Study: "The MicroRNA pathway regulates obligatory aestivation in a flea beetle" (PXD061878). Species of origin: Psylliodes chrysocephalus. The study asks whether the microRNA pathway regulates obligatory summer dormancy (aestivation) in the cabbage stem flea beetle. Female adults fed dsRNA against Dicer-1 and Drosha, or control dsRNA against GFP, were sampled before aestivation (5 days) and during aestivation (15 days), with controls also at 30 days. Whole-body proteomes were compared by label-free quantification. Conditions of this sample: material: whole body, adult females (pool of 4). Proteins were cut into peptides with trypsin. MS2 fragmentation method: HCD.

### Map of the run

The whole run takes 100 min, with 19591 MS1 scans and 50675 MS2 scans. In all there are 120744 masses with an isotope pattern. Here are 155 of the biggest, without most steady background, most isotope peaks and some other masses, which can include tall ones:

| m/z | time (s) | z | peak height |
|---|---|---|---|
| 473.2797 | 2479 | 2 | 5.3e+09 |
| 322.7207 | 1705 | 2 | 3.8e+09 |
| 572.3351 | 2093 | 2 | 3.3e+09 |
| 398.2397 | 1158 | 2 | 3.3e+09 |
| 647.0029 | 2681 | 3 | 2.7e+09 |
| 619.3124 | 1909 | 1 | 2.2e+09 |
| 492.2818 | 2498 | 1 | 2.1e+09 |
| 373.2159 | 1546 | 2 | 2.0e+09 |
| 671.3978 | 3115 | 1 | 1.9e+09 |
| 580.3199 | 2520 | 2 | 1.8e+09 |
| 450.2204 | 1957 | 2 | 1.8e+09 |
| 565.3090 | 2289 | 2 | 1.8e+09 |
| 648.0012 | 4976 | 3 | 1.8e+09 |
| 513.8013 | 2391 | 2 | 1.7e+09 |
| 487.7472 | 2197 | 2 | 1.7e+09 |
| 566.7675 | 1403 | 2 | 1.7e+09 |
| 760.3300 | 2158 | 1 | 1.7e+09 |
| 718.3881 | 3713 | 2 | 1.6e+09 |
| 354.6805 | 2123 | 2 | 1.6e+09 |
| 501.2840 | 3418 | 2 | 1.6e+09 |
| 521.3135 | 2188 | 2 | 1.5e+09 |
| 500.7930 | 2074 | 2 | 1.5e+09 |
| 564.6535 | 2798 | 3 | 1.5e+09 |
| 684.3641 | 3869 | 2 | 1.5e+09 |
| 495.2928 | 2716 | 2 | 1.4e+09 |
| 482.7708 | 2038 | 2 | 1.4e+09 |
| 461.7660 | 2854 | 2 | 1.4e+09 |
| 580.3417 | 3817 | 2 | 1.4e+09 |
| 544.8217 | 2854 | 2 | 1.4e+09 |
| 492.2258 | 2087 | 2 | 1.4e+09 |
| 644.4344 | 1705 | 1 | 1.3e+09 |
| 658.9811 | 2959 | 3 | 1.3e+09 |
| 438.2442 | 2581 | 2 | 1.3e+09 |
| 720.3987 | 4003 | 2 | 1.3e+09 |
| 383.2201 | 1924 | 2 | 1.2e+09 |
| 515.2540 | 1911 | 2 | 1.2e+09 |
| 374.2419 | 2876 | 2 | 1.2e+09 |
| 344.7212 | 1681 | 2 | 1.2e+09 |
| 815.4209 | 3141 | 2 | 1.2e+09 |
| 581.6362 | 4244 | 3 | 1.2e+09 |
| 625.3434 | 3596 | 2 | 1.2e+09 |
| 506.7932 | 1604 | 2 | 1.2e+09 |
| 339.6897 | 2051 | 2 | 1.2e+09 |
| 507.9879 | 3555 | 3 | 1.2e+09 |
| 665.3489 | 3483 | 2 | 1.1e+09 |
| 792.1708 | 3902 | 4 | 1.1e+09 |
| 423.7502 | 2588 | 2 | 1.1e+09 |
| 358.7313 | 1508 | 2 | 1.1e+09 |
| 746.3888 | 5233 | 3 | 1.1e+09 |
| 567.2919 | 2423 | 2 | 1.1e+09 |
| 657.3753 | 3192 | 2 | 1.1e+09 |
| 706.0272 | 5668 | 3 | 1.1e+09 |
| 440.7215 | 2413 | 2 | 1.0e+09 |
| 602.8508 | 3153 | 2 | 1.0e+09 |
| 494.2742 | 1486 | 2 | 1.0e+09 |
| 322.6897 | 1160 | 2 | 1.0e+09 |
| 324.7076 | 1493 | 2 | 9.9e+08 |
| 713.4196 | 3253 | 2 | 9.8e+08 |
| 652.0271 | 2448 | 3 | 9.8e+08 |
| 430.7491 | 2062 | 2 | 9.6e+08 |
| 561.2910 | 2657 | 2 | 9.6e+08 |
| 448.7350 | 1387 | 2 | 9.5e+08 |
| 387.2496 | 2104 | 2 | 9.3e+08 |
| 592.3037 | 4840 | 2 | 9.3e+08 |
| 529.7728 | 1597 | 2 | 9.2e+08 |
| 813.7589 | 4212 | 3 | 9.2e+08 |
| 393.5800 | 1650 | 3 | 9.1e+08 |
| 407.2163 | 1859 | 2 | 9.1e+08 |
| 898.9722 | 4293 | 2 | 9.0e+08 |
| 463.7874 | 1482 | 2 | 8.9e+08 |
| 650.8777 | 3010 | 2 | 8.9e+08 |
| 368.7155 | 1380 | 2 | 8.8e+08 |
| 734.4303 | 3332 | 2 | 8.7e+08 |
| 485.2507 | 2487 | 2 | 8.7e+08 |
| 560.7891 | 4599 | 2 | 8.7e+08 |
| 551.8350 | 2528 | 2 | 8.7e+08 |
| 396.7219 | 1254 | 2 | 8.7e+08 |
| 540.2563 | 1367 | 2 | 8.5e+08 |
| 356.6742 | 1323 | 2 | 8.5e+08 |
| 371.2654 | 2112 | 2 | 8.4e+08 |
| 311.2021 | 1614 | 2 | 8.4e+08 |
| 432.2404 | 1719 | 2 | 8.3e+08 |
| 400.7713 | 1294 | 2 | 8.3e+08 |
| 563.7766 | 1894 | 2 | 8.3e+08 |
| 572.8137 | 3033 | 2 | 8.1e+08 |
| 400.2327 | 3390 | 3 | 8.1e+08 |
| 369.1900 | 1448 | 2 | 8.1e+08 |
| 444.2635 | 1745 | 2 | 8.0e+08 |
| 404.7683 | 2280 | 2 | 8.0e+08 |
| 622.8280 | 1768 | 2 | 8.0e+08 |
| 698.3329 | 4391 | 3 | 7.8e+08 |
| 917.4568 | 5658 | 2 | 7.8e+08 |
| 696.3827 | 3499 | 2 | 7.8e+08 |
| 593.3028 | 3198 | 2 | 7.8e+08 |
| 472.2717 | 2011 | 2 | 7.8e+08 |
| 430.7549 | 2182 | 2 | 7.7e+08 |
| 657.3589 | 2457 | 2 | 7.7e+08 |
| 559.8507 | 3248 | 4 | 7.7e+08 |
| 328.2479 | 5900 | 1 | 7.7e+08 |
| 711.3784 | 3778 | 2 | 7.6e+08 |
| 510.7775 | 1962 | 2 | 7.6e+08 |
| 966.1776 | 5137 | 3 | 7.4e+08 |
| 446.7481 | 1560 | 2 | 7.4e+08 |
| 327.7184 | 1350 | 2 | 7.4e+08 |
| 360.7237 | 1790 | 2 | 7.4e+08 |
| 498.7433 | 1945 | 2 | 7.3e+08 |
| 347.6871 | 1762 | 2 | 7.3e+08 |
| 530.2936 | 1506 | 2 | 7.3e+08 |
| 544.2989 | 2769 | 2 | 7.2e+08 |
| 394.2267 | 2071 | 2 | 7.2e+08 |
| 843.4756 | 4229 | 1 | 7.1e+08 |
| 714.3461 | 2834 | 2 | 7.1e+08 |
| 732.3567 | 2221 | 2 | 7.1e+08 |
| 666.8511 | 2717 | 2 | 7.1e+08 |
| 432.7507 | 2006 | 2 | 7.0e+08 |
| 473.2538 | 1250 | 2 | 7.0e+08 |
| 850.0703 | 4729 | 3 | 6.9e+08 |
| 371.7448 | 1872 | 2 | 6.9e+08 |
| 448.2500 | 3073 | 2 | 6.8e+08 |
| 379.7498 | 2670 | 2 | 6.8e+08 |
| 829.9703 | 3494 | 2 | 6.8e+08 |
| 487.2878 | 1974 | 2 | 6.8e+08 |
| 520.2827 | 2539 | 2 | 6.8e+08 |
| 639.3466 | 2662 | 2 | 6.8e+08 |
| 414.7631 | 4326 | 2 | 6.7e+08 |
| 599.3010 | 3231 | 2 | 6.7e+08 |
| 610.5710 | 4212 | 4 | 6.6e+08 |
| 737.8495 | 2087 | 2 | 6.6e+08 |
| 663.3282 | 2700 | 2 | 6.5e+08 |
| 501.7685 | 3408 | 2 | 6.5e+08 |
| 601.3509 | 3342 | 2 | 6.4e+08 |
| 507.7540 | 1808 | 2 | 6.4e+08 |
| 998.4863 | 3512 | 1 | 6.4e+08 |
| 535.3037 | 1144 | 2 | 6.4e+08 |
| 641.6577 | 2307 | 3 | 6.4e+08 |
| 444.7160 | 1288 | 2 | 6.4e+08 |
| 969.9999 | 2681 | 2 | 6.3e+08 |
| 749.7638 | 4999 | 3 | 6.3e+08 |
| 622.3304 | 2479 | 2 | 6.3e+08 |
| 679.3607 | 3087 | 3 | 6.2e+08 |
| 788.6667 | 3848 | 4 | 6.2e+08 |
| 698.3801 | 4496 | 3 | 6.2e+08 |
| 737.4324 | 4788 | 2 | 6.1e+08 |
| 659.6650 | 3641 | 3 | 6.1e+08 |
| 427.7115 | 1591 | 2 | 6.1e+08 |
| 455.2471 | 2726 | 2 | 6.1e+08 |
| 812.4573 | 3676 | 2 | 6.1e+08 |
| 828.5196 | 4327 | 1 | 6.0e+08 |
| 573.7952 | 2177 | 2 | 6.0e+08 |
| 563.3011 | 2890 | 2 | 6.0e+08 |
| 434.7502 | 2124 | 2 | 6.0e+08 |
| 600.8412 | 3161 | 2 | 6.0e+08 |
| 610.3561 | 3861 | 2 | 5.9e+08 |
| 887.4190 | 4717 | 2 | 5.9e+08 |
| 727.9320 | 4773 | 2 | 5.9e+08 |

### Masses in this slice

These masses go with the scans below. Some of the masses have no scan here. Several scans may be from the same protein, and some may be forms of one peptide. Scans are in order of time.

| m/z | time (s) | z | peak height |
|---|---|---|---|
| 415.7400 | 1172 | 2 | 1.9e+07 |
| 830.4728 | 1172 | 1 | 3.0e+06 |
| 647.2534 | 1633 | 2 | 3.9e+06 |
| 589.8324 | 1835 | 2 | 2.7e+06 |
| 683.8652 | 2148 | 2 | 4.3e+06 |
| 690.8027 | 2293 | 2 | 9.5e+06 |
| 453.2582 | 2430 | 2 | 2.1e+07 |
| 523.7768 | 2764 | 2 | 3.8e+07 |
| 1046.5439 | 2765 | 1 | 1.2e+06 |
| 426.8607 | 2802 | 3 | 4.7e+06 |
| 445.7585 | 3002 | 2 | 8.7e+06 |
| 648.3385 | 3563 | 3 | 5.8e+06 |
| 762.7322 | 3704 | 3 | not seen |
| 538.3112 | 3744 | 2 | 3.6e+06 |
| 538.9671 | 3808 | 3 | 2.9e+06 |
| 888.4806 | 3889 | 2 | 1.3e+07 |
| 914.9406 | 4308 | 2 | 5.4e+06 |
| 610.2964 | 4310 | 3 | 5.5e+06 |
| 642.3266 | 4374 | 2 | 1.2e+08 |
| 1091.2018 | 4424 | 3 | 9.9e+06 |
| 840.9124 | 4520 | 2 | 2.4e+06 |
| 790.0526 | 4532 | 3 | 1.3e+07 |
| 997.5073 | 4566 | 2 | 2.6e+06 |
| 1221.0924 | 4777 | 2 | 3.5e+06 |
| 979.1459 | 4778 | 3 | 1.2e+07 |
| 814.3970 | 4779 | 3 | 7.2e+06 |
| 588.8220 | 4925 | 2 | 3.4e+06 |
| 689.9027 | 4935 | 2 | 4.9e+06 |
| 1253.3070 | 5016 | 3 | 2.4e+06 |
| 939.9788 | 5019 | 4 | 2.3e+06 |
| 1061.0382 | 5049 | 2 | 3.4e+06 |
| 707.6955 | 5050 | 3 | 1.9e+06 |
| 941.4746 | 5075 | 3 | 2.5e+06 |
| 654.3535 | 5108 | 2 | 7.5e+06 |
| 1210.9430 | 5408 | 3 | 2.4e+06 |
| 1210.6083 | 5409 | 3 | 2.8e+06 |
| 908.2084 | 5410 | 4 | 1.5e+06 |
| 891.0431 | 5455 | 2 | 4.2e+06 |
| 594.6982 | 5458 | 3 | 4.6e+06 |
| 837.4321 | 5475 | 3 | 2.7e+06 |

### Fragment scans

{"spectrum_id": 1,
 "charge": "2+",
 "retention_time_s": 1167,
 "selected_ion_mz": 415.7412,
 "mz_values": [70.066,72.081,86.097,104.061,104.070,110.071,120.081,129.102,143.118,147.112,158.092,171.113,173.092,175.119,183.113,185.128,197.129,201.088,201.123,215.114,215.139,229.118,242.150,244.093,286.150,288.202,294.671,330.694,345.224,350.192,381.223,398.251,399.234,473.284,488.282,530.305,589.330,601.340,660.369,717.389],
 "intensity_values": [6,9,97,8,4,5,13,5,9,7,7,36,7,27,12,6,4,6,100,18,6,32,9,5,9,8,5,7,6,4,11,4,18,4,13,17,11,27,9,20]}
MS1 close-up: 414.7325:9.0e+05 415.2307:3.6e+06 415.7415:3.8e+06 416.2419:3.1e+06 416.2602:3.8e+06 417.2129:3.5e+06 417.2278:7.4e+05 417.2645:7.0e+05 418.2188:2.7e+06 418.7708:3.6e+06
Match: LGATAELR
Reliability: 99%
Source protein: Peptidase M20 dimerisation domain-containing protein (PSYICH_LOCUS504, A0A9P0CKF8)
Peak annotations: L/I immonium 86.097, b2 171.113, y1 175.119, y7 717.389, y3-H2O 399.234, y4 488.282, y5 589.330, a2 143.118, b3 242.150, y6 660.369, y2 288.202, internal AT 173.092, y1-NH3 158.092, internal AE 201.088, y7-H2O++ 350.192

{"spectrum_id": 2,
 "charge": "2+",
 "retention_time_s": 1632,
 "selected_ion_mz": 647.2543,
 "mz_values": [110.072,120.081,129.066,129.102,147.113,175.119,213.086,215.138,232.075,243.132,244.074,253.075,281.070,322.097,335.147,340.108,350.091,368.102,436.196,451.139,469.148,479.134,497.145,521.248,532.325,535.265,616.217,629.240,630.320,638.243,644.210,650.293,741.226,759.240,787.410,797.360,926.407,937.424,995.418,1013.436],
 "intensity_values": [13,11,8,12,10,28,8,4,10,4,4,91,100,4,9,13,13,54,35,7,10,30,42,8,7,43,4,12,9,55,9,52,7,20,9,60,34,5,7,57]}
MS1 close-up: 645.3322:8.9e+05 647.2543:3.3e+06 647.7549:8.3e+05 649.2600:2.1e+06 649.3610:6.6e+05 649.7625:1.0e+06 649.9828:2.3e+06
Match: C[Pyro-carbamidomethyl]HSEFDVTC[Carbamidomethyl]R
Reliability: 75%
Source protein: Protein sleepless (PSYICH_LOCUS7702, A0A9P0CND8), if the peptide is right
Peak annotations: b2 281.070, a2 253.075, y6 797.360, y8 1013.436, prec-H2O++ 638.243, b3 368.102, y5 650.293, y4 535.265, b4 497.145, y3 436.196, y7 926.407, b4-H2O 479.134, y1 175.119, b6 759.240, a3 340.108, b3-H2O 350.091, H immonium 110.072, F immonium 120.081, a4 469.148, y2 335.147, b5 644.210, y8-H2O 995.418, b6-H2O 741.226, a5 616.217

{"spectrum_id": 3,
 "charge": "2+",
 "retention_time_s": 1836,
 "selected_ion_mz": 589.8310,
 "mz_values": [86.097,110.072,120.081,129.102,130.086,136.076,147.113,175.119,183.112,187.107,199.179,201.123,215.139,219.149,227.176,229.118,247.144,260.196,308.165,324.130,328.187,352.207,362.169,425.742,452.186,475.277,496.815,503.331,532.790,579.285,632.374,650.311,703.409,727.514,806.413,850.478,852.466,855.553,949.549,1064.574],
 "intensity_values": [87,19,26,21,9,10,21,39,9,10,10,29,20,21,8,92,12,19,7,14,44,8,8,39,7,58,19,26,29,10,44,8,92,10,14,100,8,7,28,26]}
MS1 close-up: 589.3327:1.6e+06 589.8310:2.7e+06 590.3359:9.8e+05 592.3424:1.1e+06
Match: IDVFAESIKR picked at isotope +1
Reliability: 90%
Peak annotations: y7 850.478, y6 703.409, b2 229.118, L/I immonium 86.097, y8++ 475.277, y5 632.374, b3 328.187, y7++ 425.742, y1 175.119, y9++ 532.790, a2 201.123, y8 949.549, y9 1064.574, F immonium 120.081, y4 503.331, internal VF-CO 219.149, internal VF 247.144, y6++ 352.207, internal DVF 362.169

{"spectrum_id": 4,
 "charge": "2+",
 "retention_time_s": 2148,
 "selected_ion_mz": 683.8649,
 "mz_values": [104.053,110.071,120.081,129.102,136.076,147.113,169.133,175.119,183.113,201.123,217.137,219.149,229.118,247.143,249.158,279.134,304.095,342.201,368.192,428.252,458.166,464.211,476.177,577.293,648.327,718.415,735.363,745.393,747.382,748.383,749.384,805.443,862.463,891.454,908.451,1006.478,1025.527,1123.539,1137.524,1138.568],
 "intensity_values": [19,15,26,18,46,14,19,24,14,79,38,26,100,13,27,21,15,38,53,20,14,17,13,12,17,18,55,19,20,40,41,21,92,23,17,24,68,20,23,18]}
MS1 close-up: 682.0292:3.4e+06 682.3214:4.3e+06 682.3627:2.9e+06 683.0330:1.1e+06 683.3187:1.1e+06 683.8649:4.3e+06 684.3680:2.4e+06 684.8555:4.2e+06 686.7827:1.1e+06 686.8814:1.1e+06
Match: IDIYGSGTTQLAK
Reliability: 99%
Source protein: Iron-sulfur protein NUBPL (PSYICH_LOCUS1525, A0A9P0CC58)
Peak annotations: b2 229.118, y9 862.463, a2 201.123, y10 1025.527, Y immonium 136.076, b3 342.201, y8 805.443, y7 718.415, y1-H2O 129.102, y1 147.113

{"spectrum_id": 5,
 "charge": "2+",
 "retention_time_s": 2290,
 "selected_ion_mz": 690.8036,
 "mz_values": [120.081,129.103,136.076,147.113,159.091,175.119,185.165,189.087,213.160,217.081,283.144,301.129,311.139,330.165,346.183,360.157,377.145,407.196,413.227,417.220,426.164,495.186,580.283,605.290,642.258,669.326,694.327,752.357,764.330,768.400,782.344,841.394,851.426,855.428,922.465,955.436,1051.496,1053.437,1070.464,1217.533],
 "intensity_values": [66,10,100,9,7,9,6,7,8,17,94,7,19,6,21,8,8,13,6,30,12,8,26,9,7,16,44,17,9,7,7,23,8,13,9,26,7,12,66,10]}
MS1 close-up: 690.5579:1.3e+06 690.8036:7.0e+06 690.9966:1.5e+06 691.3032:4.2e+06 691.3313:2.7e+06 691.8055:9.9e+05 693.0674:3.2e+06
Match: YFDNFNYAGNR
Reliability: 99%
Source protein: Protein sleepless (PSYICH_LOCUS7702, A0A9P0CND8)
Peak annotations: Y immonium 136.076, a2 283.144, F immonium 120.081, y9 1070.464, y6 694.327, y4 417.220, y5 580.283, y8 955.436, y7 841.394, y3 346.183, b2 311.139, y9-NH3 1053.437, b3 426.164, y10 1217.533, y1 175.119, internal FDN 377.145
Further peaks fit a co-eluting peptide: ENSVHNTPSTFSVYVMEK, charge 3, m/z 690.33; its peaks: y1 147.113, y3 407.196, y5 669.326, y6 768.400, b7 782.344, y7 855.428

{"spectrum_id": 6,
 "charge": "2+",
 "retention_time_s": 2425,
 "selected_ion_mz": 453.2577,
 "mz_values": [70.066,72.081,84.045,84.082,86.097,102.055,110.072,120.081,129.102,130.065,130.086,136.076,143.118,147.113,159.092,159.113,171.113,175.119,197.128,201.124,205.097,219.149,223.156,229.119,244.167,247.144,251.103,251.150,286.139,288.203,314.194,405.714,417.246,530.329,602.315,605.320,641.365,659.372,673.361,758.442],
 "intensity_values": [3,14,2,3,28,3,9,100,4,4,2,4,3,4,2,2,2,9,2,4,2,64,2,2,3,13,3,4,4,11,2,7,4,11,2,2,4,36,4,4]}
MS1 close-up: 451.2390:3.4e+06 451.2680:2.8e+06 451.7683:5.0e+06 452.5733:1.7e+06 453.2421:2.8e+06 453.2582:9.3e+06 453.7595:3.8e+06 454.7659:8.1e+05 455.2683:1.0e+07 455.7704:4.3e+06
Match: FVELELR
Reliability: 95%
Source protein: Small ribosomal subunit protein uS10m (PSYICH_LOCUS3381, A0A9P0G6R6)
Peak annotations: F immonium 120.081, a2 219.149, y5 659.372, L/I immonium 86.097, V immonium 72.081, b2 247.144, y2 288.203, y4 530.329, y1 175.119, y5-H2O 641.365, y3 417.246, internal VE-CO 201.124, y6 758.442, E immonium 102.055, internal VE 229.119, E-H2O immonium 84.045

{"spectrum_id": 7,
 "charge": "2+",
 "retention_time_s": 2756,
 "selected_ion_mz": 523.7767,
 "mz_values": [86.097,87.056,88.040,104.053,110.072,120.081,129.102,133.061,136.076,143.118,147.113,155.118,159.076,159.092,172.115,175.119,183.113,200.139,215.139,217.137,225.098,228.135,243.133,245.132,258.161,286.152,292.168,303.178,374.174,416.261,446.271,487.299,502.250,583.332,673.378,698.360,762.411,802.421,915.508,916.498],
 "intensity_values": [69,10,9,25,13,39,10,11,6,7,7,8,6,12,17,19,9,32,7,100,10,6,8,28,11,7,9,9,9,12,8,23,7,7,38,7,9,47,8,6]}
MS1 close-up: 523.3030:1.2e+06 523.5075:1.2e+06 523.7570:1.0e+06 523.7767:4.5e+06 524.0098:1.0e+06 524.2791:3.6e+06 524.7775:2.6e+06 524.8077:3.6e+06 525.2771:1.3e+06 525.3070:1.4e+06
Match: MLEWALQR
Reliability: 99%
Source protein: Peptidase M20 dimerisation domain-containing protein (PSYICH_LOCUS504, A0A9P0CKF8)
Peak annotations: a2 217.137, L/I immonium 86.097, y6 802.421, y5 673.378, b2 245.132, M immonium 104.053, y4 487.299, y1 175.119, y3 416.261, W immonium 159.092, b3 374.174, y2 303.178, internal LE 243.133, y7 915.508, y2-NH3 286.152, internal LE-CO 215.139

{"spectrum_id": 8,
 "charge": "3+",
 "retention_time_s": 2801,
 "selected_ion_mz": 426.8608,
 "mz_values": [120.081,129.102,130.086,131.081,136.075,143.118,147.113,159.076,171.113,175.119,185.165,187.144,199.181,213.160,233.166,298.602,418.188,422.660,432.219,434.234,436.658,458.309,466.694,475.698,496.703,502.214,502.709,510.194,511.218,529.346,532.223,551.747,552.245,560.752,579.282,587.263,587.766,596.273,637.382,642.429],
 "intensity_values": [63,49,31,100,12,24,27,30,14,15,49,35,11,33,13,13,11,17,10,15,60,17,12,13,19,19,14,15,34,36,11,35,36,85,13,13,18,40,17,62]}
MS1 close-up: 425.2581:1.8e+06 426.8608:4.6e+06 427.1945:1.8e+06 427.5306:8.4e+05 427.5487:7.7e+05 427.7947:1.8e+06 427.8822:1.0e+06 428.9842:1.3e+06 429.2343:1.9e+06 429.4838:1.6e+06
Match: KFADENFELK with a calcium ion in place of two protons (+37.947 Da) (unlocalised)
Reliability: 40%
Source protein: Peptidyl-prolyl cis-trans isomerase E (PSYICH_LOCUS8546, A0A9P0GB03), if the peptide is right
Peak annotations: F immonium 120.081, b7-H2O++ 436.658, y1-H2O 129.102, y1-NH3 130.086, y1 147.113, y8++ 502.214, b8++ 510.194, y7++ 466.694

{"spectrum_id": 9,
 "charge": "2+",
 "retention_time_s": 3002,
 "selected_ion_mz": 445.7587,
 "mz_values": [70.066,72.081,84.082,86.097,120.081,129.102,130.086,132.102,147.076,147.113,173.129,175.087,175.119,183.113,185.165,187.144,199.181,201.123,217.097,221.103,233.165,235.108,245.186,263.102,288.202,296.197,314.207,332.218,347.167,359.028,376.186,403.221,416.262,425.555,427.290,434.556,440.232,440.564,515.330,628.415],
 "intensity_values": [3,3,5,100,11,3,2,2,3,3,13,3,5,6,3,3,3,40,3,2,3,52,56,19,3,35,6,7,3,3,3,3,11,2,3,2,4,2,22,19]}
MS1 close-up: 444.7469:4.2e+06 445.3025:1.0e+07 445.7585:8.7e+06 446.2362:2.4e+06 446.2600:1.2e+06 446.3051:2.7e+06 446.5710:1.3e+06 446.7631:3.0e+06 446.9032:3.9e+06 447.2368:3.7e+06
Match: DFLVQIR
Reliability: 95%
Source protein: Exportin-1 (PSYICH_LOCUS2329, A0A9P0G988)
Peak annotations: L/I immonium 86.097, a2 235.108, y4 515.330, y5 628.415, b2 263.102, y3 416.262, F immonium 120.081, y1 175.119, V immonium 72.081, b3 376.186, y2 288.202

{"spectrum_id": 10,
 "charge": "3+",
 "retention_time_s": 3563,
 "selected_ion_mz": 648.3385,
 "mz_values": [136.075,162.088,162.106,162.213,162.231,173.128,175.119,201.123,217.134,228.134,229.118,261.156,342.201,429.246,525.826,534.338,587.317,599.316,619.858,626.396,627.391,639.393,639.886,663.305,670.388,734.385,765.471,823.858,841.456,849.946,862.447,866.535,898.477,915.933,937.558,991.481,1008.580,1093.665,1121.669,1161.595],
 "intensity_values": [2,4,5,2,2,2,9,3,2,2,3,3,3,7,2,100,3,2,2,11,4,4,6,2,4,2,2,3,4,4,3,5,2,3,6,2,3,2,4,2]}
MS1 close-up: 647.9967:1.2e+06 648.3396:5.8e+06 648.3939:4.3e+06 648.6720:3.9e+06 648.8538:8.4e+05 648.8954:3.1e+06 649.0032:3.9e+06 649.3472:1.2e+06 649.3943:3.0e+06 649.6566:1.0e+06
Match: FPSLSLHGIEGAFSAPGQK
Reliability: 90%
Source protein: Peptidase M20 dimerisation domain-containing protein (PSYICH_LOCUS504, A0A9P0CKF8)
Peak annotations: y4 429.246, y17++ 849.946, y6 587.317, y9 862.447, y10 991.481, a2 217.134, y18++ 898.477, y7 734.385, y18+++ 599.316, y12 1161.595

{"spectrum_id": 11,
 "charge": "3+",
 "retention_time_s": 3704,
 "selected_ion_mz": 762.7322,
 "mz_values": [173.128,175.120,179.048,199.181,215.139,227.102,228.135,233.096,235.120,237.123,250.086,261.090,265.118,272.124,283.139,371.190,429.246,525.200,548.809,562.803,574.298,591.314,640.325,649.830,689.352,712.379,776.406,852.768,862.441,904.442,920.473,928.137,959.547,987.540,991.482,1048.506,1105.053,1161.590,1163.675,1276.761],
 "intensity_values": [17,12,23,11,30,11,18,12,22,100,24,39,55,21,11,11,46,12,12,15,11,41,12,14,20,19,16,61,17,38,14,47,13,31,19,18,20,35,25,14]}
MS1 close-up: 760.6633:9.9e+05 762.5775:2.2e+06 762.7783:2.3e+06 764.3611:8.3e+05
Match: WRFPSLSLHGIEGAFSAPGQK picked at isotope +1
Reliability: 90%
Source protein: Peptidase M20 dimerisation domain-containing protein (PSYICH_LOCUS504, A0A9P0CKF8)
Peak annotations: y4 429.246, b10++ 591.314, y12 1161.590, b8 987.540, y10 991.482, b12++ 712.379, y9 862.441, b14++ 776.406, b9++ 562.803, y13++ 649.830, a8 959.547, internal IEGA 371.190, internal PGQ 283.139

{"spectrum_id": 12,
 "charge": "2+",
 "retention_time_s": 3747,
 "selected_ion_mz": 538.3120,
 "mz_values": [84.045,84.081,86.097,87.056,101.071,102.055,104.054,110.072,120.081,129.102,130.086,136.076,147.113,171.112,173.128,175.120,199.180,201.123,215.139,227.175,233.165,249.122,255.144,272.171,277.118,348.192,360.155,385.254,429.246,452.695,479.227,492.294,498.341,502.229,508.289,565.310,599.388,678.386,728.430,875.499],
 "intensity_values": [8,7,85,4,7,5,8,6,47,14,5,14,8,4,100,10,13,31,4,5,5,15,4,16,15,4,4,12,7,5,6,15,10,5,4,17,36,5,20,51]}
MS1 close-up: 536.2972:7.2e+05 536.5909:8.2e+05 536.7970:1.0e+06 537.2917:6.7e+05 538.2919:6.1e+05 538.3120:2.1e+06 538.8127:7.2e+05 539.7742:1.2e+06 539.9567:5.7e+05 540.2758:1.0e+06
Match: SIFETLLPR
Reliability: 99%
Source protein: Phosphorylase b kinase regulatory subunit (PSYICH_LOCUS8431, A0A9P0D2N4)
Peak annotations: a2 173.128, L/I immonium 86.097, y7 875.499, F immonium 120.081, y5 599.388, b2 201.123, y6 728.430, y2 272.171, internal FE 277.118, internal FE-CO 249.122, internal LL-CO 199.180, y3 385.254, y4 498.341, y1 175.120, E-H2O immonium 84.045, y7-H2O++ 429.246, internal LL 227.175, E immonium 102.055, b3 348.192, y2-NH3 255.144, internal TL 215.139

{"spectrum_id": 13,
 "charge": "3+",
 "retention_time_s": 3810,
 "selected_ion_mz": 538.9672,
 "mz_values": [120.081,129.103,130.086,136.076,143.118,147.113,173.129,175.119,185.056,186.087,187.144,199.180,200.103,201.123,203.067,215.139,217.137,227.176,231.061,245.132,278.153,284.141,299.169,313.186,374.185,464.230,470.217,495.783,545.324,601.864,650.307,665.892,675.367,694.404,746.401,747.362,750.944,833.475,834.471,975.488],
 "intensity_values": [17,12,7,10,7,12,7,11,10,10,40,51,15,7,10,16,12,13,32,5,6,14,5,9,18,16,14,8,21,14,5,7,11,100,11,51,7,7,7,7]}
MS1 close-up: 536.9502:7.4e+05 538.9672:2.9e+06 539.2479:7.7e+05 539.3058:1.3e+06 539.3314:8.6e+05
Match: TLAQLLDSIQFHTK
Reliability: 60%
Source protein: Membrane-associated protein Hem (PSYICH_LOCUS2994, A0A9P0CH16), if the peptide is right
Peak annotations: a2 187.144, F immonium 120.081, b2 215.139, y1-H2O 129.103, y1 147.113, b12-H2O++ 675.367, y8 975.488, y1-NH3 130.086

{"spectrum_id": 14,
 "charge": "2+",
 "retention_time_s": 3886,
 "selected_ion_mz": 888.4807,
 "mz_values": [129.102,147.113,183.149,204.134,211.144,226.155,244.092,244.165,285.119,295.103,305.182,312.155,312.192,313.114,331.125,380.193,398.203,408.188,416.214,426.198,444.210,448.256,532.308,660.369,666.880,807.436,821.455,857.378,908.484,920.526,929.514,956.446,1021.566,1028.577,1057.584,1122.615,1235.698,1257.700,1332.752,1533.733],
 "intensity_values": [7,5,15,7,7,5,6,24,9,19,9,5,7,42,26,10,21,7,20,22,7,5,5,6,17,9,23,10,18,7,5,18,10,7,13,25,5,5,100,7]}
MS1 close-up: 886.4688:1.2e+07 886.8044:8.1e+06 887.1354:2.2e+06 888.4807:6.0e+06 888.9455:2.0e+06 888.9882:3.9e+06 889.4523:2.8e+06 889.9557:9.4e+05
Match: EGGSIPITLTFQQVTGK
Reliability: 99%
Source protein: Peptidase M20 dimerisation domain-containing protein (PSYICH_LOCUS504, A0A9P0CKF8)
Peak annotations: y12 1332.752, b4-H2O 313.114, b4 331.125, y10 1122.615, b5-H2O 426.198, a5 416.214, y8 908.484, y12++ 666.880, internal IP-CO 183.149, y9 1021.566, y7 807.436, y3 305.182, internal PIT 312.192, y1-H2O 129.102, y2 204.134, internal IP 211.144, b5 444.210, y6 660.369, b3 244.092, y5 532.308, y1 147.113, y11 1235.698

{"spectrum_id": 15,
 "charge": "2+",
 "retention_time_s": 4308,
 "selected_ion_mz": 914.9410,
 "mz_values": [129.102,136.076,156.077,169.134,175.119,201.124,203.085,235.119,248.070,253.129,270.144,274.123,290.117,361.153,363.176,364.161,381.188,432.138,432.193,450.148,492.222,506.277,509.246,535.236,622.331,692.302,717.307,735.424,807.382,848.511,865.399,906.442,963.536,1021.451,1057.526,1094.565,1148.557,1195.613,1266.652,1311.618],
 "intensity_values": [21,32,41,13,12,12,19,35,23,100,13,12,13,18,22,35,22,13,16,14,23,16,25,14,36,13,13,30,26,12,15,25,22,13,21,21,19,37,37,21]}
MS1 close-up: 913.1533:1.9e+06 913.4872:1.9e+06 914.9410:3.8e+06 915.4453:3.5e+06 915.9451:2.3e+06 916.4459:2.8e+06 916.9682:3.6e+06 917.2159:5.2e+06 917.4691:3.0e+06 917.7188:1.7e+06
Match: VPSSFYNQVWDVMTR
Reliability: 99%
Source protein: Phosphorylase b kinase regulatory subunit (PSYICH_LOCUS8431, A0A9P0D2N4)
Peak annotations: Y immonium 136.076, y6 807.382, y8-NH3++ 509.246, y7 906.442, y10 1311.618, y9 1148.557, y4 506.277, y14++ 865.399, a2 169.134, y1 175.119

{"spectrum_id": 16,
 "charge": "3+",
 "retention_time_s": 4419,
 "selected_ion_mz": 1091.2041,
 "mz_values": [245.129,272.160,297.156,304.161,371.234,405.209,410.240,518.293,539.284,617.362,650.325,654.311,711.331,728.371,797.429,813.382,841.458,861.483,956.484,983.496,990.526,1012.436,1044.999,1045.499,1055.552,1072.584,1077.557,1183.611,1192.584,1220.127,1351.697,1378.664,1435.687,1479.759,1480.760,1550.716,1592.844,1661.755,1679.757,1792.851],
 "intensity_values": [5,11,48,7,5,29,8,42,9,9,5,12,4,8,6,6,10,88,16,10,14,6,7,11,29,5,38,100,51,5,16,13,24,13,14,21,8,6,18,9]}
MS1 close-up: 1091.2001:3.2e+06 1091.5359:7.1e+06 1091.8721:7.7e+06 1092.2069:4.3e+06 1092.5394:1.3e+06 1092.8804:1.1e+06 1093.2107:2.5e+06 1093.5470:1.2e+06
Match: TVAVYGHLDVQPAQIEDGWDSEPFVLTER
Reliability: 99%
Source protein: Peptidase M20 dimerisation domain-containing protein (PSYICH_LOCUS504, A0A9P0CKF8)
Peak annotations: b11 1183.611, y7 861.483, y10 1192.584, internal QPA 297.156, y4 518.293, y9 1077.557, y3 405.209, b10 1055.552, y12 1435.687, y13 1550.716, y14 1679.757, b13 1351.697, b9 956.484, b14 iso1 1480.760, y8 990.526, b14 1479.759, y11 1378.664, internal PAQIED 654.311, y18++ iso1 1045.499, b3 272.160, b8 841.458, y9++ 539.284, y5 617.362, y15 1792.851, internal PAQI 410.240, b15 1592.844, b7 728.371, y18++ 1044.999, y2 304.161, y14-H2O 1661.755, internal PF 245.129

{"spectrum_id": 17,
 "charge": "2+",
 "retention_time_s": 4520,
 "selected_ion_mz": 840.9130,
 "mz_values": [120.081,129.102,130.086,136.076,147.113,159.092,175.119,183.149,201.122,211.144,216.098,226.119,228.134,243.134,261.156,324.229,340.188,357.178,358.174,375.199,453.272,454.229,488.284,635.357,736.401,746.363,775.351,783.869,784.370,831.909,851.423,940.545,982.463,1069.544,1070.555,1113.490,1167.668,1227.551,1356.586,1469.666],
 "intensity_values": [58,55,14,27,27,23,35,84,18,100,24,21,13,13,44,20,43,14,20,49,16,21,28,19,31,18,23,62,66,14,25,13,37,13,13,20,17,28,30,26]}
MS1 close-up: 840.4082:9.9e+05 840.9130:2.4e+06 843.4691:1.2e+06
Match: IPLENMMDTFLNNK picked at isotope +1
Reliability: 99%
Source protein: Uncharacterized protein (PSYICH_LOCUS13177, A0A9P0D7Z6)
Peak annotations: b2 211.144, a2 183.149, y13++ iso1 784.370, y13++ 783.869, F immonium 120.081, y1-H2O 129.102, y3 375.199, y2 261.156, internal PLE 340.188, y8 982.463, y6 736.401, y11 1356.586, y10 1227.551, y4 488.284, y1 147.113, y12 1469.666, y7 851.423, y13-NH3++ 775.351, internal PLEN 454.229, b3 324.229, y3-NH3 358.174, y9 1113.490, y5 635.357, b4 453.272, y1-NH3 130.086, internal LEN 357.178, prec-NH3++ 831.909, internal LN 228.134, internal LE 243.134

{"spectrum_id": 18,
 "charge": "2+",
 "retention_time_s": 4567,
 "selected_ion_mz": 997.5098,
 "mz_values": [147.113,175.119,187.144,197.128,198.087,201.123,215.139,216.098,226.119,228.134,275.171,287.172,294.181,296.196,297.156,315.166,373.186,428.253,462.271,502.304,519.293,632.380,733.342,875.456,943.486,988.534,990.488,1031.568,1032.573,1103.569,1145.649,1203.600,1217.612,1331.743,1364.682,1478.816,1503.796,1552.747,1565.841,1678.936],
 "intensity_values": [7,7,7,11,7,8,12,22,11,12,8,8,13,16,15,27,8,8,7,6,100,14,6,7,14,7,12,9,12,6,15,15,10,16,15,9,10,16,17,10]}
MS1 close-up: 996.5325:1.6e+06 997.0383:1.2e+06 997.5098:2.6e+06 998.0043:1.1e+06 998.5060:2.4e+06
Match: ITVQGMFNLDQDIPQFK
Reliability: 99%
Source protein: Exportin-1 (PSYICH_LOCUS2329, A0A9P0G988)
Peak annotations: y4 519.293, y13 1552.747, b3-H2O 296.196, y11 1364.682, y5 632.380, y2 294.181, b2 215.139, internal VQ 228.134, y8 990.488, b2-H2O 197.128, internal PQ 226.119, y10 1217.612, internal TV 201.123, internal PQF 373.186, y1 147.113, y7 875.456, a2 187.144, y9 1103.569

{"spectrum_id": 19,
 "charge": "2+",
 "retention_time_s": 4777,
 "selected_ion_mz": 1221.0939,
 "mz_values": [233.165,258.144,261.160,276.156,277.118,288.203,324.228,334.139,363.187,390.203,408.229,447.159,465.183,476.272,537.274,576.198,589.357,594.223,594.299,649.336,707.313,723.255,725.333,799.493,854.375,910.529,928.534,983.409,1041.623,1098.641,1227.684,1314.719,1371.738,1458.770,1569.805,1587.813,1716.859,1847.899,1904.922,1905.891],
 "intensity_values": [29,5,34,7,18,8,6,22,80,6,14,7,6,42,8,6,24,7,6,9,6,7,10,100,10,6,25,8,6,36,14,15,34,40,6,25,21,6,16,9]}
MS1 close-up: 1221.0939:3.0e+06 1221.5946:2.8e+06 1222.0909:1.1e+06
Match: FIFEGMEESGSEGLEPLLISEK
Reliability: 99%
Source protein: Peptidase M20 dimerisation domain-containing protein (PSYICH_LOCUS504, A0A9P0CKF8)
Peak annotations: y7 799.493, y3 363.187, y4 476.272, y14 1458.770, y10 1098.641, y13 1371.738, b2 261.160, a2 233.165, y15 1587.813, y8 928.534, y5 589.357, internal FEG 334.139, y16 1716.859, internal FE 277.118, y18 1904.922, y12 1314.719, y11 1227.684, b3 408.229, b7 854.375, b6 725.333, b4 537.274, y2 276.156, internal IFE 390.203, y9 1041.623, internal PLL 324.228, y17 1847.899, y15-H2O 1569.805, y8-H2O 910.529, internal FEGM 465.183, y2-H2O 258.144

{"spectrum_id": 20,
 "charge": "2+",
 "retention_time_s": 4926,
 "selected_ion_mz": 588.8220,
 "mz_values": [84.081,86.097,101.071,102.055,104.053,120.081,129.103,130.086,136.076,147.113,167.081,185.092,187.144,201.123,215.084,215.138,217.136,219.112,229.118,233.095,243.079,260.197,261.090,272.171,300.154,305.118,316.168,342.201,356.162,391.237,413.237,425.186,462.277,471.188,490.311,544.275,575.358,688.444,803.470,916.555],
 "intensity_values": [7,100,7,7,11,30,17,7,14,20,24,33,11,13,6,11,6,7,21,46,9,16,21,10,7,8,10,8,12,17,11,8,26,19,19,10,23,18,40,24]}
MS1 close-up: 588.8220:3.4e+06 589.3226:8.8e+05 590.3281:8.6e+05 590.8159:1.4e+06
Match: EMLDLLAMLK
Reliability: 99%
Source protein: Phosphorylase b kinase regulatory subunit (PSYICH_LOCUS8431, A0A9P0D2N4)
Peak annotations: L/I immonium 86.097, a2 233.095, y7 803.470, y4 462.277, y8 916.555, y5 575.358, b2 261.090, internal LD 229.118, y1 147.113, b4-H2O 471.188, y6 688.444, y1-H2O 129.103, y3 391.237, y2 260.197, internal LD-CO 201.123, b3-H2O 356.162, M immonium 104.053, internal DLLA 413.237, internal LAM 316.168, b2-H2O 243.079, internal LDL 342.201, a1 102.055, y1-NH3 130.086, K-NH3 immonium 84.081

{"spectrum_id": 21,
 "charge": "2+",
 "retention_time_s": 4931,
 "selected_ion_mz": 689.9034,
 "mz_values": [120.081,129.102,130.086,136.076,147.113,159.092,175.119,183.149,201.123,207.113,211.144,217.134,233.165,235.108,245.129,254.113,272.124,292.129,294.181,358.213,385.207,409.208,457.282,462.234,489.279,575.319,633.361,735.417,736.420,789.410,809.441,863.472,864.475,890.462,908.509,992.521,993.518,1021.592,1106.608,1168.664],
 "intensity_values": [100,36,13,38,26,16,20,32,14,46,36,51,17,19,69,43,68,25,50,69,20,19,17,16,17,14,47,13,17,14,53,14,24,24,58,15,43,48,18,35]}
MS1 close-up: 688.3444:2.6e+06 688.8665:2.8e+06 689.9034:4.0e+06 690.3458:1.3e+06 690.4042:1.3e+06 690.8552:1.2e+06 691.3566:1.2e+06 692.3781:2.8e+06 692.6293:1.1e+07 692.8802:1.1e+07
Match: IPFLVSSILDFK
Reliability: 99%
Source protein: Membrane-associated protein Hem (PSYICH_LOCUS2994, A0A9P0CH16)
Peak annotations: F immonium 120.081, b3 358.213, internal PF 245.129, y8 908.509, y7 809.441, internal PF-CO 217.134, y2 294.181, y9 1021.592, y11++ 633.361, b2 211.144, y1-H2O 129.102, y10 1168.664, a2 183.149, y1 147.113, y3 409.208, internal PFLV 457.282, internal SI 201.123, y1-NH3 130.086
Further peaks fit a co-eluting peptide: AYGVADIDVFQTVDLWEK, charge 3, m/z 690.34; its peaks: b2 235.108, b3 292.129, b5 462.234, y4 575.319, y6 789.410, y7 890.462

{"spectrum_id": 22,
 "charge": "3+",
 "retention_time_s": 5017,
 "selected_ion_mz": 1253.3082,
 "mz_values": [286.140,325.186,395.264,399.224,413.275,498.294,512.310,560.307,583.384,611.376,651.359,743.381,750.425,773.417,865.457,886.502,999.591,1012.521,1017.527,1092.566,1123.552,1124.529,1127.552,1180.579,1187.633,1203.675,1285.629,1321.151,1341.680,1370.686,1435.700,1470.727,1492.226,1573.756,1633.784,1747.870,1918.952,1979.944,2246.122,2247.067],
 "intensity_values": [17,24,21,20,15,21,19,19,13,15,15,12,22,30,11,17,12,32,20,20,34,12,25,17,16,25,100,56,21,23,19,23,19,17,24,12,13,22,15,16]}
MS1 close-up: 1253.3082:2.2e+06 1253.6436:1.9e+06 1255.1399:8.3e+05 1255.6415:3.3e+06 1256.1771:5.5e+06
Match: ILVDGLYNEVAPLNPTETALYETIDFDVNAYRK picked at isotope +1
Reliability: 99%
Source protein: Peptidase M20 dimerisation domain-containing protein (PSYICH_LOCUS504, A0A9P0CKF8)
Peak annotations: y22++ 1285.629, y23++ 1321.151, y19++ 1123.552, y8 1012.521, y9 1127.552, y13 1633.784, internal PLN 325.186, y12 1470.727, y24++ 1370.686, y6 750.425, y11 1341.680, b5 498.294, b9 1017.527, y26++ 1492.226, y27++ 1573.756, internal DGL 286.140, y20++ 1180.579, b11 1187.633, y19 2246.122, b6 611.376, y5 651.359, a6 583.384, y16 1918.952, y7 865.457

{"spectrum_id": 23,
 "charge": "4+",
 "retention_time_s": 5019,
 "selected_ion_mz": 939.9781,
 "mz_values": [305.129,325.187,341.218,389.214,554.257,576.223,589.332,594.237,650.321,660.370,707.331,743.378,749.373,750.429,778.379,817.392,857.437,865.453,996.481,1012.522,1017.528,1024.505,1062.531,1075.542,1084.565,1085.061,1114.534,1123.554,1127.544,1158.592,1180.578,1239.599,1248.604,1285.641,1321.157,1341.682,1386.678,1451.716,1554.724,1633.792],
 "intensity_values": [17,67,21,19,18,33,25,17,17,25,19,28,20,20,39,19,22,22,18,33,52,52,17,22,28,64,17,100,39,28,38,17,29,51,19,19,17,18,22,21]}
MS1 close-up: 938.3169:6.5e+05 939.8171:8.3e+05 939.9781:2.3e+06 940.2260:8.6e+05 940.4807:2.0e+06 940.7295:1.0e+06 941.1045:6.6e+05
Match: ILVDGLYNEVAPLNPTETALYETIDFDVNAYRK
Reliability: 90%
Source protein: Peptidase M20 dimerisation domain-containing protein (PSYICH_LOCUS504, A0A9P0CKF8)
Peak annotations: y19++ 1123.554, internal PLN 325.187, b9 1017.528, y17++ 1024.505, y22++ 1285.641, y9 1127.544, y20++ 1180.578, y8 1012.522, y22+++ 857.437, y7 865.453, y13 1633.792, y19+++ 749.373, y6 750.429, y11 1341.682, y13++ 817.392, y23++ 1321.157

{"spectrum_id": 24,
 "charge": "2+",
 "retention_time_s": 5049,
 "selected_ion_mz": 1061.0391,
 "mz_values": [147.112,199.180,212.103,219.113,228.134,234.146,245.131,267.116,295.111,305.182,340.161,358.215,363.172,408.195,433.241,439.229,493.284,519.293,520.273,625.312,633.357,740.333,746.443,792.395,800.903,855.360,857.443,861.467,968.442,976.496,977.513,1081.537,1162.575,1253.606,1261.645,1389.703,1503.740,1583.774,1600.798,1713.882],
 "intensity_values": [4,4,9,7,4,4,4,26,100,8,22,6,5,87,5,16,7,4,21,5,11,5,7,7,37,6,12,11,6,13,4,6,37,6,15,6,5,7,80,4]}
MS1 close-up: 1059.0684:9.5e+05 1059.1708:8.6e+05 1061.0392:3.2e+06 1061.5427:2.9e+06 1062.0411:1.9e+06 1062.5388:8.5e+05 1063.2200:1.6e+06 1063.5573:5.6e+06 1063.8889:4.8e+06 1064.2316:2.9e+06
Match: YMLLPNQVWDDIISQASK
Reliability: 99%
Source protein: Exportin-1 (PSYICH_LOCUS2329, A0A9P0G988)
Peak annotations: b2 295.111, b3 408.195, y14 1600.798, y10 1162.575, y14++ 800.903, a2 267.116, internal PNQ 340.161, y5 520.273, internal PNQV 439.229, y11 1261.645, y9 976.496, y15++ 857.443, y8 861.467, y6 633.357, internal PN 212.103, y3 305.182, y7 746.443, y14-NH3++ 792.395, y12 1389.703, internal MLL 358.215, internal PNQVWD 740.333, y4 433.241, internal PNQVW 625.312, y13 1503.740, internal ML 245.131, y2 234.146, y15 1713.882, internal QV 228.134, y1 147.112

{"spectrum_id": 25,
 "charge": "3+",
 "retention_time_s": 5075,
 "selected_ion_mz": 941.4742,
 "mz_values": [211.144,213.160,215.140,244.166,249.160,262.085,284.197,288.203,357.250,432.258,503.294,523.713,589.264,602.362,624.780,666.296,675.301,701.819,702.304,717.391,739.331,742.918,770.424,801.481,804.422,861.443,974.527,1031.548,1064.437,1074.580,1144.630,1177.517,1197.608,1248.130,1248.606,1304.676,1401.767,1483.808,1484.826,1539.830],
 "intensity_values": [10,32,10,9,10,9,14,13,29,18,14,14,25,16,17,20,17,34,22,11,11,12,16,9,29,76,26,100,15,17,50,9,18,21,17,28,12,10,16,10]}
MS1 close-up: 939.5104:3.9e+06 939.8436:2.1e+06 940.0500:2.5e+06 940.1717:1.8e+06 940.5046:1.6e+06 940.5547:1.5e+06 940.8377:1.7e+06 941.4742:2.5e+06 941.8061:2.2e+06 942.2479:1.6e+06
Match: TC[Carbamidomethyl]GGSSGGEASLLATAGSLIGIGSDVAGSLR picked at isotope +1
Reliability: 90%
Source protein: Amidase domain-containing protein (PSYICH_LOCUS12166, A0A9P0GJJ7)
Peak annotations: y11 1031.548, y9 861.443, y12 1144.630, y8 804.422, y10 974.527, y4 432.258, y6 602.362, b12 1064.437, internal LIG 284.197, y5 503.294, y2 288.203, y15 1401.767, y7 717.391, b2 262.085, b13 1177.517

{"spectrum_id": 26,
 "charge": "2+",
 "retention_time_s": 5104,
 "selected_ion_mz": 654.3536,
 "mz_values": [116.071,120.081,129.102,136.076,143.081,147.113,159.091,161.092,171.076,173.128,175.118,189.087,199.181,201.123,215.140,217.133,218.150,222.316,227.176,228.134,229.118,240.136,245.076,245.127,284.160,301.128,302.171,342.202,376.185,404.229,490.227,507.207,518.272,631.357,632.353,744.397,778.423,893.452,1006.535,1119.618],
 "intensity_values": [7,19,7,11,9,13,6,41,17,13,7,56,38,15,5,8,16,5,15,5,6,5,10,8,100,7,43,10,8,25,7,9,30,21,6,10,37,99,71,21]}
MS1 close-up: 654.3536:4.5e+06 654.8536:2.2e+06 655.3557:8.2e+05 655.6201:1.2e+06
Match: TSLLDFLNWAK
Reliability: 99%
Source protein: Uncharacterized protein (PSYICH_LOCUS13177, A0A9P0D7Z6)
Peak annotations: b3-H2O 284.160, y7 893.452, y8 1006.535, b2 189.087, b3 302.171, a2 161.092, internal LL-CO 199.181, y6 778.423, y4 518.272, y3 404.229, y5 631.357, y9 1119.618, F immonium 120.081, b2-H2O 171.076, y2 218.150, internal LL 227.176, y2-NH3 201.123, y1 147.113, internal LLD 342.202, internal LDF 376.185, internal DFLN 490.227, y1-H2O 129.102, internal NW 301.128, internal LD 229.118, W immonium 159.091, internal LN 228.134

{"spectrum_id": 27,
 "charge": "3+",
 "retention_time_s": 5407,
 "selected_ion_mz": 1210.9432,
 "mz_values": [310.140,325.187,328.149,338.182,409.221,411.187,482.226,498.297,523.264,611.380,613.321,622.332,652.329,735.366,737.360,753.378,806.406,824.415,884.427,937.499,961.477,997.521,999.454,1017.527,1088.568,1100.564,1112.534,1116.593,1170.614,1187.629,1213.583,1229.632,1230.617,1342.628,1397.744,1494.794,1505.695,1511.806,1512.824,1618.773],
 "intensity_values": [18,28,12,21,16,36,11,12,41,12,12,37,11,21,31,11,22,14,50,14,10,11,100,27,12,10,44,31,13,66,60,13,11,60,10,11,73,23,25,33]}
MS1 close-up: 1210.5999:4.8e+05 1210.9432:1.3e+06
Match: ILVDGLYNEVAPLNPTETALYETIDFDVNAYR picked at isotope +2
Reliability: 98%
Source protein: Peptidase M20 dimerisation domain-containing protein (PSYICH_LOCUS504, A0A9P0CKF8)
Peak annotations: y8 999.454, y12 1505.695, b11 1187.629, y10 1213.583, y11 1342.628, y7 884.427, y9 1112.534, y4 523.264, y5 622.332, y13 1618.773, b10 1116.593, y6 737.360, internal PLN 325.187, b9 1017.527, b14 1511.806, y2 338.182, internal PTE-H2O 310.140, y3 409.221, b11-NH3 1170.614, internal PTETAL 613.321, internal PTE 328.149, b6 611.380, b5 498.297, b14-NH3 1494.794, internal PLNPTE 652.329

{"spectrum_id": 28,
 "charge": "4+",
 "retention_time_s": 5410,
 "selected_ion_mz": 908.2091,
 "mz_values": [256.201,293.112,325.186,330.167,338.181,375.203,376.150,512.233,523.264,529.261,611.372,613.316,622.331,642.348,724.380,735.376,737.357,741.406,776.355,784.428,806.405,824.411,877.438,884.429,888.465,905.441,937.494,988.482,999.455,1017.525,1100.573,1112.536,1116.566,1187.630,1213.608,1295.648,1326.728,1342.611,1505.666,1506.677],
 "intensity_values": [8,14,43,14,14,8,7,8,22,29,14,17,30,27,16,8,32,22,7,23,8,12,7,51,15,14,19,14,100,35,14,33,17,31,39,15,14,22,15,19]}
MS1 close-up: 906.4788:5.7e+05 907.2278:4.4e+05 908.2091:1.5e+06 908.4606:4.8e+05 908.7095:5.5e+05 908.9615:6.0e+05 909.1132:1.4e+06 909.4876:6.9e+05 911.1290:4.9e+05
Match: ILVDGLYNEVAPLNPTETALYETIDFDVNAYR picked at isotope +1
Reliability: 85%
Source protein: Peptidase M20 dimerisation domain-containing protein (PSYICH_LOCUS504, A0A9P0CKF8)
Peak annotations: y8 999.455, y7 884.429, internal PLN 325.186, y10 1213.608, b9 1017.525, y9 1112.536, y6 737.357, b11 1187.630, y5 622.331, y4 523.264, y11 1342.611, y12 iso1 1506.677, internal PTETAL 613.316, b8 888.465, y12 1505.666, b6 611.372, internal YE 293.112, y2 338.181, internal TID 330.167

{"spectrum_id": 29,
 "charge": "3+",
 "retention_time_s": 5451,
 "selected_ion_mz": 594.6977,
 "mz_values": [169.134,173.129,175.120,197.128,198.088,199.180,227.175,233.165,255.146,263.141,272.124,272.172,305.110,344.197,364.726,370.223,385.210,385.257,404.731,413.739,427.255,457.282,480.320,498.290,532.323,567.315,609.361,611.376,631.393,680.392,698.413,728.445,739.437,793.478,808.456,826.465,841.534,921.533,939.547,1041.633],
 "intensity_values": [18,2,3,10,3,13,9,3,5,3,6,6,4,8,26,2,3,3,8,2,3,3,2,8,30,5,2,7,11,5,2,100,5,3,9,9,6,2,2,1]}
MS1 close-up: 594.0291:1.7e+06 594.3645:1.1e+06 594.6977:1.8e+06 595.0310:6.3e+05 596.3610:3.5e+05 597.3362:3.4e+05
Match: LLAEALQSLIPVFIPR picked at isotope +2
Reliability: 99%
Source protein: Membrane-associated protein Hem (PSYICH_LOCUS2994, A0A9P0CH16)
Peak annotations: y6 728.445, y4 532.323, y6++ 364.726, internal PV-CO 169.134, a2 199.180, y5 631.393, internal PV 197.128, b2 227.175, b8-H2O 808.456, b8 826.465, internal PVF 344.197, b5 498.290, b6 611.376, y7 841.534, y2 272.172, internal AEA 272.124, y2-NH3 255.146, b7 739.437, y3 385.257, internal IPVF 457.282, y1 175.120, internal LAEA 385.210, b4 427.255, b9 939.547, b9-H2O 921.533, y9 1041.633

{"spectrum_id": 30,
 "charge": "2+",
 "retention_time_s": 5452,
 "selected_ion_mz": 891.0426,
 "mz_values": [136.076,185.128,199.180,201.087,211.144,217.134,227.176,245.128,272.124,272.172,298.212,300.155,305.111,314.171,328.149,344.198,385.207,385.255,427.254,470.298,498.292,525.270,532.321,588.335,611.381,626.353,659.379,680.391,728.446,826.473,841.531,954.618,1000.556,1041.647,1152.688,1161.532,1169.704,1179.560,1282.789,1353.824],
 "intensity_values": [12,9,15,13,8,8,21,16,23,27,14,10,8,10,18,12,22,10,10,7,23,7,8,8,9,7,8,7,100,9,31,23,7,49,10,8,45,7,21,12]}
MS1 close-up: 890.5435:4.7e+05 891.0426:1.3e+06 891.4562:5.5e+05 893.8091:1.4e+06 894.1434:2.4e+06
Match: LLAEALQSLIPVFIPR picked at isotope +1
Reliability: 99%
Source protein: Membrane-associated protein Hem (PSYICH_LOCUS2994, A0A9P0CH16)
Peak annotations: y6 728.446, y9 1041.647, y10 1169.704, y7 841.531, y2 272.172, y8 954.618, b5 498.292, internal AEA 272.124, internal LAEA 385.207, y11 1282.789, b2 227.176, a2 199.180, b3 298.212, internal AE 201.087, y12 1353.824, internal PVF 344.198, b4 427.254, internal LAE 314.171, y3 385.255, y10-NH3 1152.688, b6 611.381, b8 826.473, internal LA 185.128, internal IP 211.144, y4 532.321, a5 470.298

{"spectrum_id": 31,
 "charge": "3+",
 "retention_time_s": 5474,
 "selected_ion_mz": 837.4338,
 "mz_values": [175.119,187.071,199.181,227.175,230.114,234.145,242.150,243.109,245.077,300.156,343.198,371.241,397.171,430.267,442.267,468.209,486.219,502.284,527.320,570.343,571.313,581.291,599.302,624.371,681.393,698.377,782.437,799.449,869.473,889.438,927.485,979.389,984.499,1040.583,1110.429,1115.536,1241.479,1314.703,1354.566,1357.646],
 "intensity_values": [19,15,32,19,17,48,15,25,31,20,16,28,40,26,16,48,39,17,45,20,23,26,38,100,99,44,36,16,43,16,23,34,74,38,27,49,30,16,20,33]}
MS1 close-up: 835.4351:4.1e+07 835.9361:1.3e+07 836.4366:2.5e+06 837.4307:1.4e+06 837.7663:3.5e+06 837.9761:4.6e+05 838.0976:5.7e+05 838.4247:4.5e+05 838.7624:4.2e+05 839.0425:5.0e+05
Match: EGLDAIVTQLLNQMDSTGPPPVSK
Reliability: 99%
Source protein: RING-type E3 ubiquitin transferase (PSYICH_LOCUS11948, A0A9P0GFV9)
Peak annotations: y6 624.371, y7 681.393, y10 984.499, y11 1115.536, b5-H2O 468.209, y2 234.145, y5 527.320, b7 698.377, y9 869.473, b4-H2O 397.171, b5 486.219, b6 599.302, y8 782.437, y13 1357.646, internal LL-CO 199.181, y4 430.267, b6-H2O 581.291, internal NQ 243.109, a6 571.313, b9 927.485, b3 300.156, internal LL 227.175, internal TQ 230.114, internal TQL 343.198, internal IVTQ 442.267, internal QL 242.150, b2 187.071

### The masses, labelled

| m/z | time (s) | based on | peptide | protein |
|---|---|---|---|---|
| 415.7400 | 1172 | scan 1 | LGATAELR | Peptidase M20 dimerisation domain-containing protein (A0A9P0CKF8) |
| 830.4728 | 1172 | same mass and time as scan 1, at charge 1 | LGATAELR | Peptidase M20 dimerisation domain-containing protein (A0A9P0CKF8) |
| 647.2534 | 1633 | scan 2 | C[Pyro-carbamidomethyl]HSEFDVTC[Carbamidomethyl]R (uncertain) | Protein sleepless (A0A9P0CND8), if the peptide is right |
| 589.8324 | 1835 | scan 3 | IDVFAESIKR picked at isotope +1 | - |
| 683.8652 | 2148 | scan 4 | IDIYGSGTTQLAK | Iron-sulfur protein NUBPL (A0A9P0CC58) |
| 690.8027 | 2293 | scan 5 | YFDNFNYAGNR | Protein sleepless (A0A9P0CND8) |
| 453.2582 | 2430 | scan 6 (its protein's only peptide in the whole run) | FVELELR | Small ribosomal subunit protein uS10m (A0A9P0G6R6) (rests on one peptide) |
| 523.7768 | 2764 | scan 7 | MLEWALQR | Peptidase M20 dimerisation domain-containing protein (A0A9P0CKF8) |
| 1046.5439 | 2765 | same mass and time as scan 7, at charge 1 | MLEWALQR | Peptidase M20 dimerisation domain-containing protein (A0A9P0CKF8) |
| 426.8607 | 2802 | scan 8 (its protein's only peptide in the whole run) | KFADENFELK plus a calcium ion in place of two protons (+37.947 Da), site not determined (only a guess) | Peptidyl-prolyl cis-trans isomerase E (A0A9P0GB03), if the peptide is right (rests on one peptide) |
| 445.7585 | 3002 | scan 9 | DFLVQIR | Exportin-1 (A0A9P0G988) |
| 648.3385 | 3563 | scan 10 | FPSLSLHGIEGAFSAPGQK | Peptidase M20 dimerisation domain-containing protein (A0A9P0CKF8) |
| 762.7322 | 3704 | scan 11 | WRFPSLSLHGIEGAFSAPGQK picked at isotope +1 | Peptidase M20 dimerisation domain-containing protein (A0A9P0CKF8) |
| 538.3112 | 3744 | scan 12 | SIFETLLPR | Phosphorylase b kinase regulatory subunit (A0A9P0D2N4) |
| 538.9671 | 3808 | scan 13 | TLAQLLDSIQFHTK (uncertain) | Membrane-associated protein Hem (A0A9P0CH16), if the peptide is right |
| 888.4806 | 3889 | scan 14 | EGGSIPITLTFQQVTGK | Peptidase M20 dimerisation domain-containing protein (A0A9P0CKF8) |
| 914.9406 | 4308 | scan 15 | VPSSFYNQVWDVMTR | Phosphorylase b kinase regulatory subunit (A0A9P0D2N4) |
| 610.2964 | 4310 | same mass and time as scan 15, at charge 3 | VPSSFYNQVWDVMTR | Phosphorylase b kinase regulatory subunit (A0A9P0D2N4) |
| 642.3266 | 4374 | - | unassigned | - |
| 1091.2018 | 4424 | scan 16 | TVAVYGHLDVQPAQIEDGWDSEPFVLTER | Peptidase M20 dimerisation domain-containing protein (A0A9P0CKF8) |
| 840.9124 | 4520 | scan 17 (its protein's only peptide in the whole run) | IPLENMMDTFLNNK picked at isotope +1 | Uncharacterized protein (A0A9P0D7Z6) (rests on one peptide) |
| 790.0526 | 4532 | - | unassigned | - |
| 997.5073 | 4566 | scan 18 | ITVQGMFNLDQDIPQFK | Exportin-1 (A0A9P0G988) |
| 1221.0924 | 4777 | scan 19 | FIFEGMEESGSEGLEPLLISEK | Peptidase M20 dimerisation domain-containing protein (A0A9P0CKF8) |
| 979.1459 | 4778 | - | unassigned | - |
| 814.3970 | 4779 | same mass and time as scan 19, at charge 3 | FIFEGMEESGSEGLEPLLISEK | Peptidase M20 dimerisation domain-containing protein (A0A9P0CKF8) |
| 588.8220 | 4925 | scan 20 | EMLDLLAMLK | Phosphorylase b kinase regulatory subunit (A0A9P0D2N4) |
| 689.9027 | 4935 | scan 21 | IPFLVSSILDFK | Membrane-associated protein Hem (A0A9P0CH16) |
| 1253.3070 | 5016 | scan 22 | ILVDGLYNEVAPLNPTETALYETIDFDVNAYRK picked at isotope +1 | Peptidase M20 dimerisation domain-containing protein (A0A9P0CKF8) |
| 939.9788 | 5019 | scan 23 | ILVDGLYNEVAPLNPTETALYETIDFDVNAYRK | Peptidase M20 dimerisation domain-containing protein (A0A9P0CKF8) |
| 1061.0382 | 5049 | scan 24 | YMLLPNQVWDDIISQASK | Exportin-1 (A0A9P0G988) |
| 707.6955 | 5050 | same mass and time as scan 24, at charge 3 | YMLLPNQVWDDIISQASK | Exportin-1 (A0A9P0G988) |
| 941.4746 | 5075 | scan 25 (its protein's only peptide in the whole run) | TC[Carbamidomethyl]GGSSGGEASLLATAGSLIGIGSDVAGSLR picked at isotope +1 | Amidase domain-containing protein (A0A9P0GJJ7) (rests on one peptide) |
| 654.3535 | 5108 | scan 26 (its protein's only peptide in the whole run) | TSLLDFLNWAK | Uncharacterized protein (A0A9P0D7Z6) (rests on one peptide) |
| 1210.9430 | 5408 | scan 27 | ILVDGLYNEVAPLNPTETALYETIDFDVNAYR picked at isotope +2 | Peptidase M20 dimerisation domain-containing protein (A0A9P0CKF8) |
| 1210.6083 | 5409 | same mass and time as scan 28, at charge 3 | ILVDGLYNEVAPLNPTETALYETIDFDVNAYR picked at isotope +1 | Peptidase M20 dimerisation domain-containing protein (A0A9P0CKF8) |
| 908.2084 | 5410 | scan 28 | ILVDGLYNEVAPLNPTETALYETIDFDVNAYR picked at isotope +1 | Peptidase M20 dimerisation domain-containing protein (A0A9P0CKF8) |
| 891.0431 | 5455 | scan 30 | LLAEALQSLIPVFIPR picked at isotope +1 | Membrane-associated protein Hem (A0A9P0CH16) |
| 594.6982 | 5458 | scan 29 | LLAEALQSLIPVFIPR picked at isotope +2 | Membrane-associated protein Hem (A0A9P0CH16) |
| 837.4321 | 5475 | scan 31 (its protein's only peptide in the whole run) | EGLDAIVTQLLNQMDSTGPPPVSK | RING-type E3 ubiquitin transferase (A0A9P0GFV9) (rests on one peptide) |

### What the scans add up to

- Scans 1, 7, 10, 11, 14, 16, 19, 22, 23, 27 and 28: 9 peptides of Peptidase M20 dimerisation domain-containing protein (PSYICH_LOCUS504, A0A9P0CKF8). These scans cover residues 47-54, 58-65, 96-124, 163-184, 260-292, 313-333 and 418-434 of its 477 residues.
- Scans 9, 18 and 24: 3 peptides of Exportin-1 (PSYICH_LOCUS2329, A0A9P0G988). These scans cover residues 648-665, 986-1002 and 1007-1013 of its 1061 residues.
- Scans 12, 15 and 20: 3 peptides of Phosphorylase b kinase regulatory subunit (PSYICH_LOCUS8431, A0A9P0D2N4). These scans cover residues 263-271, 621-630 and 923-937 of its 1075 residues.
- Scans 17 and 26: 2 peptides of Uncharacterized protein (PSYICH_LOCUS13177, A0A9P0D7Z6). These scans cover residues 48-58 and 87-100 of its 131 residues.
- Scans 21, 29 and 30: 2 peptides of Membrane-associated protein Hem (PSYICH_LOCUS2994, A0A9P0CH16). These scans cover residues 197-212 and 932-943 of its 1123 residues. Scan 13 may belong here too.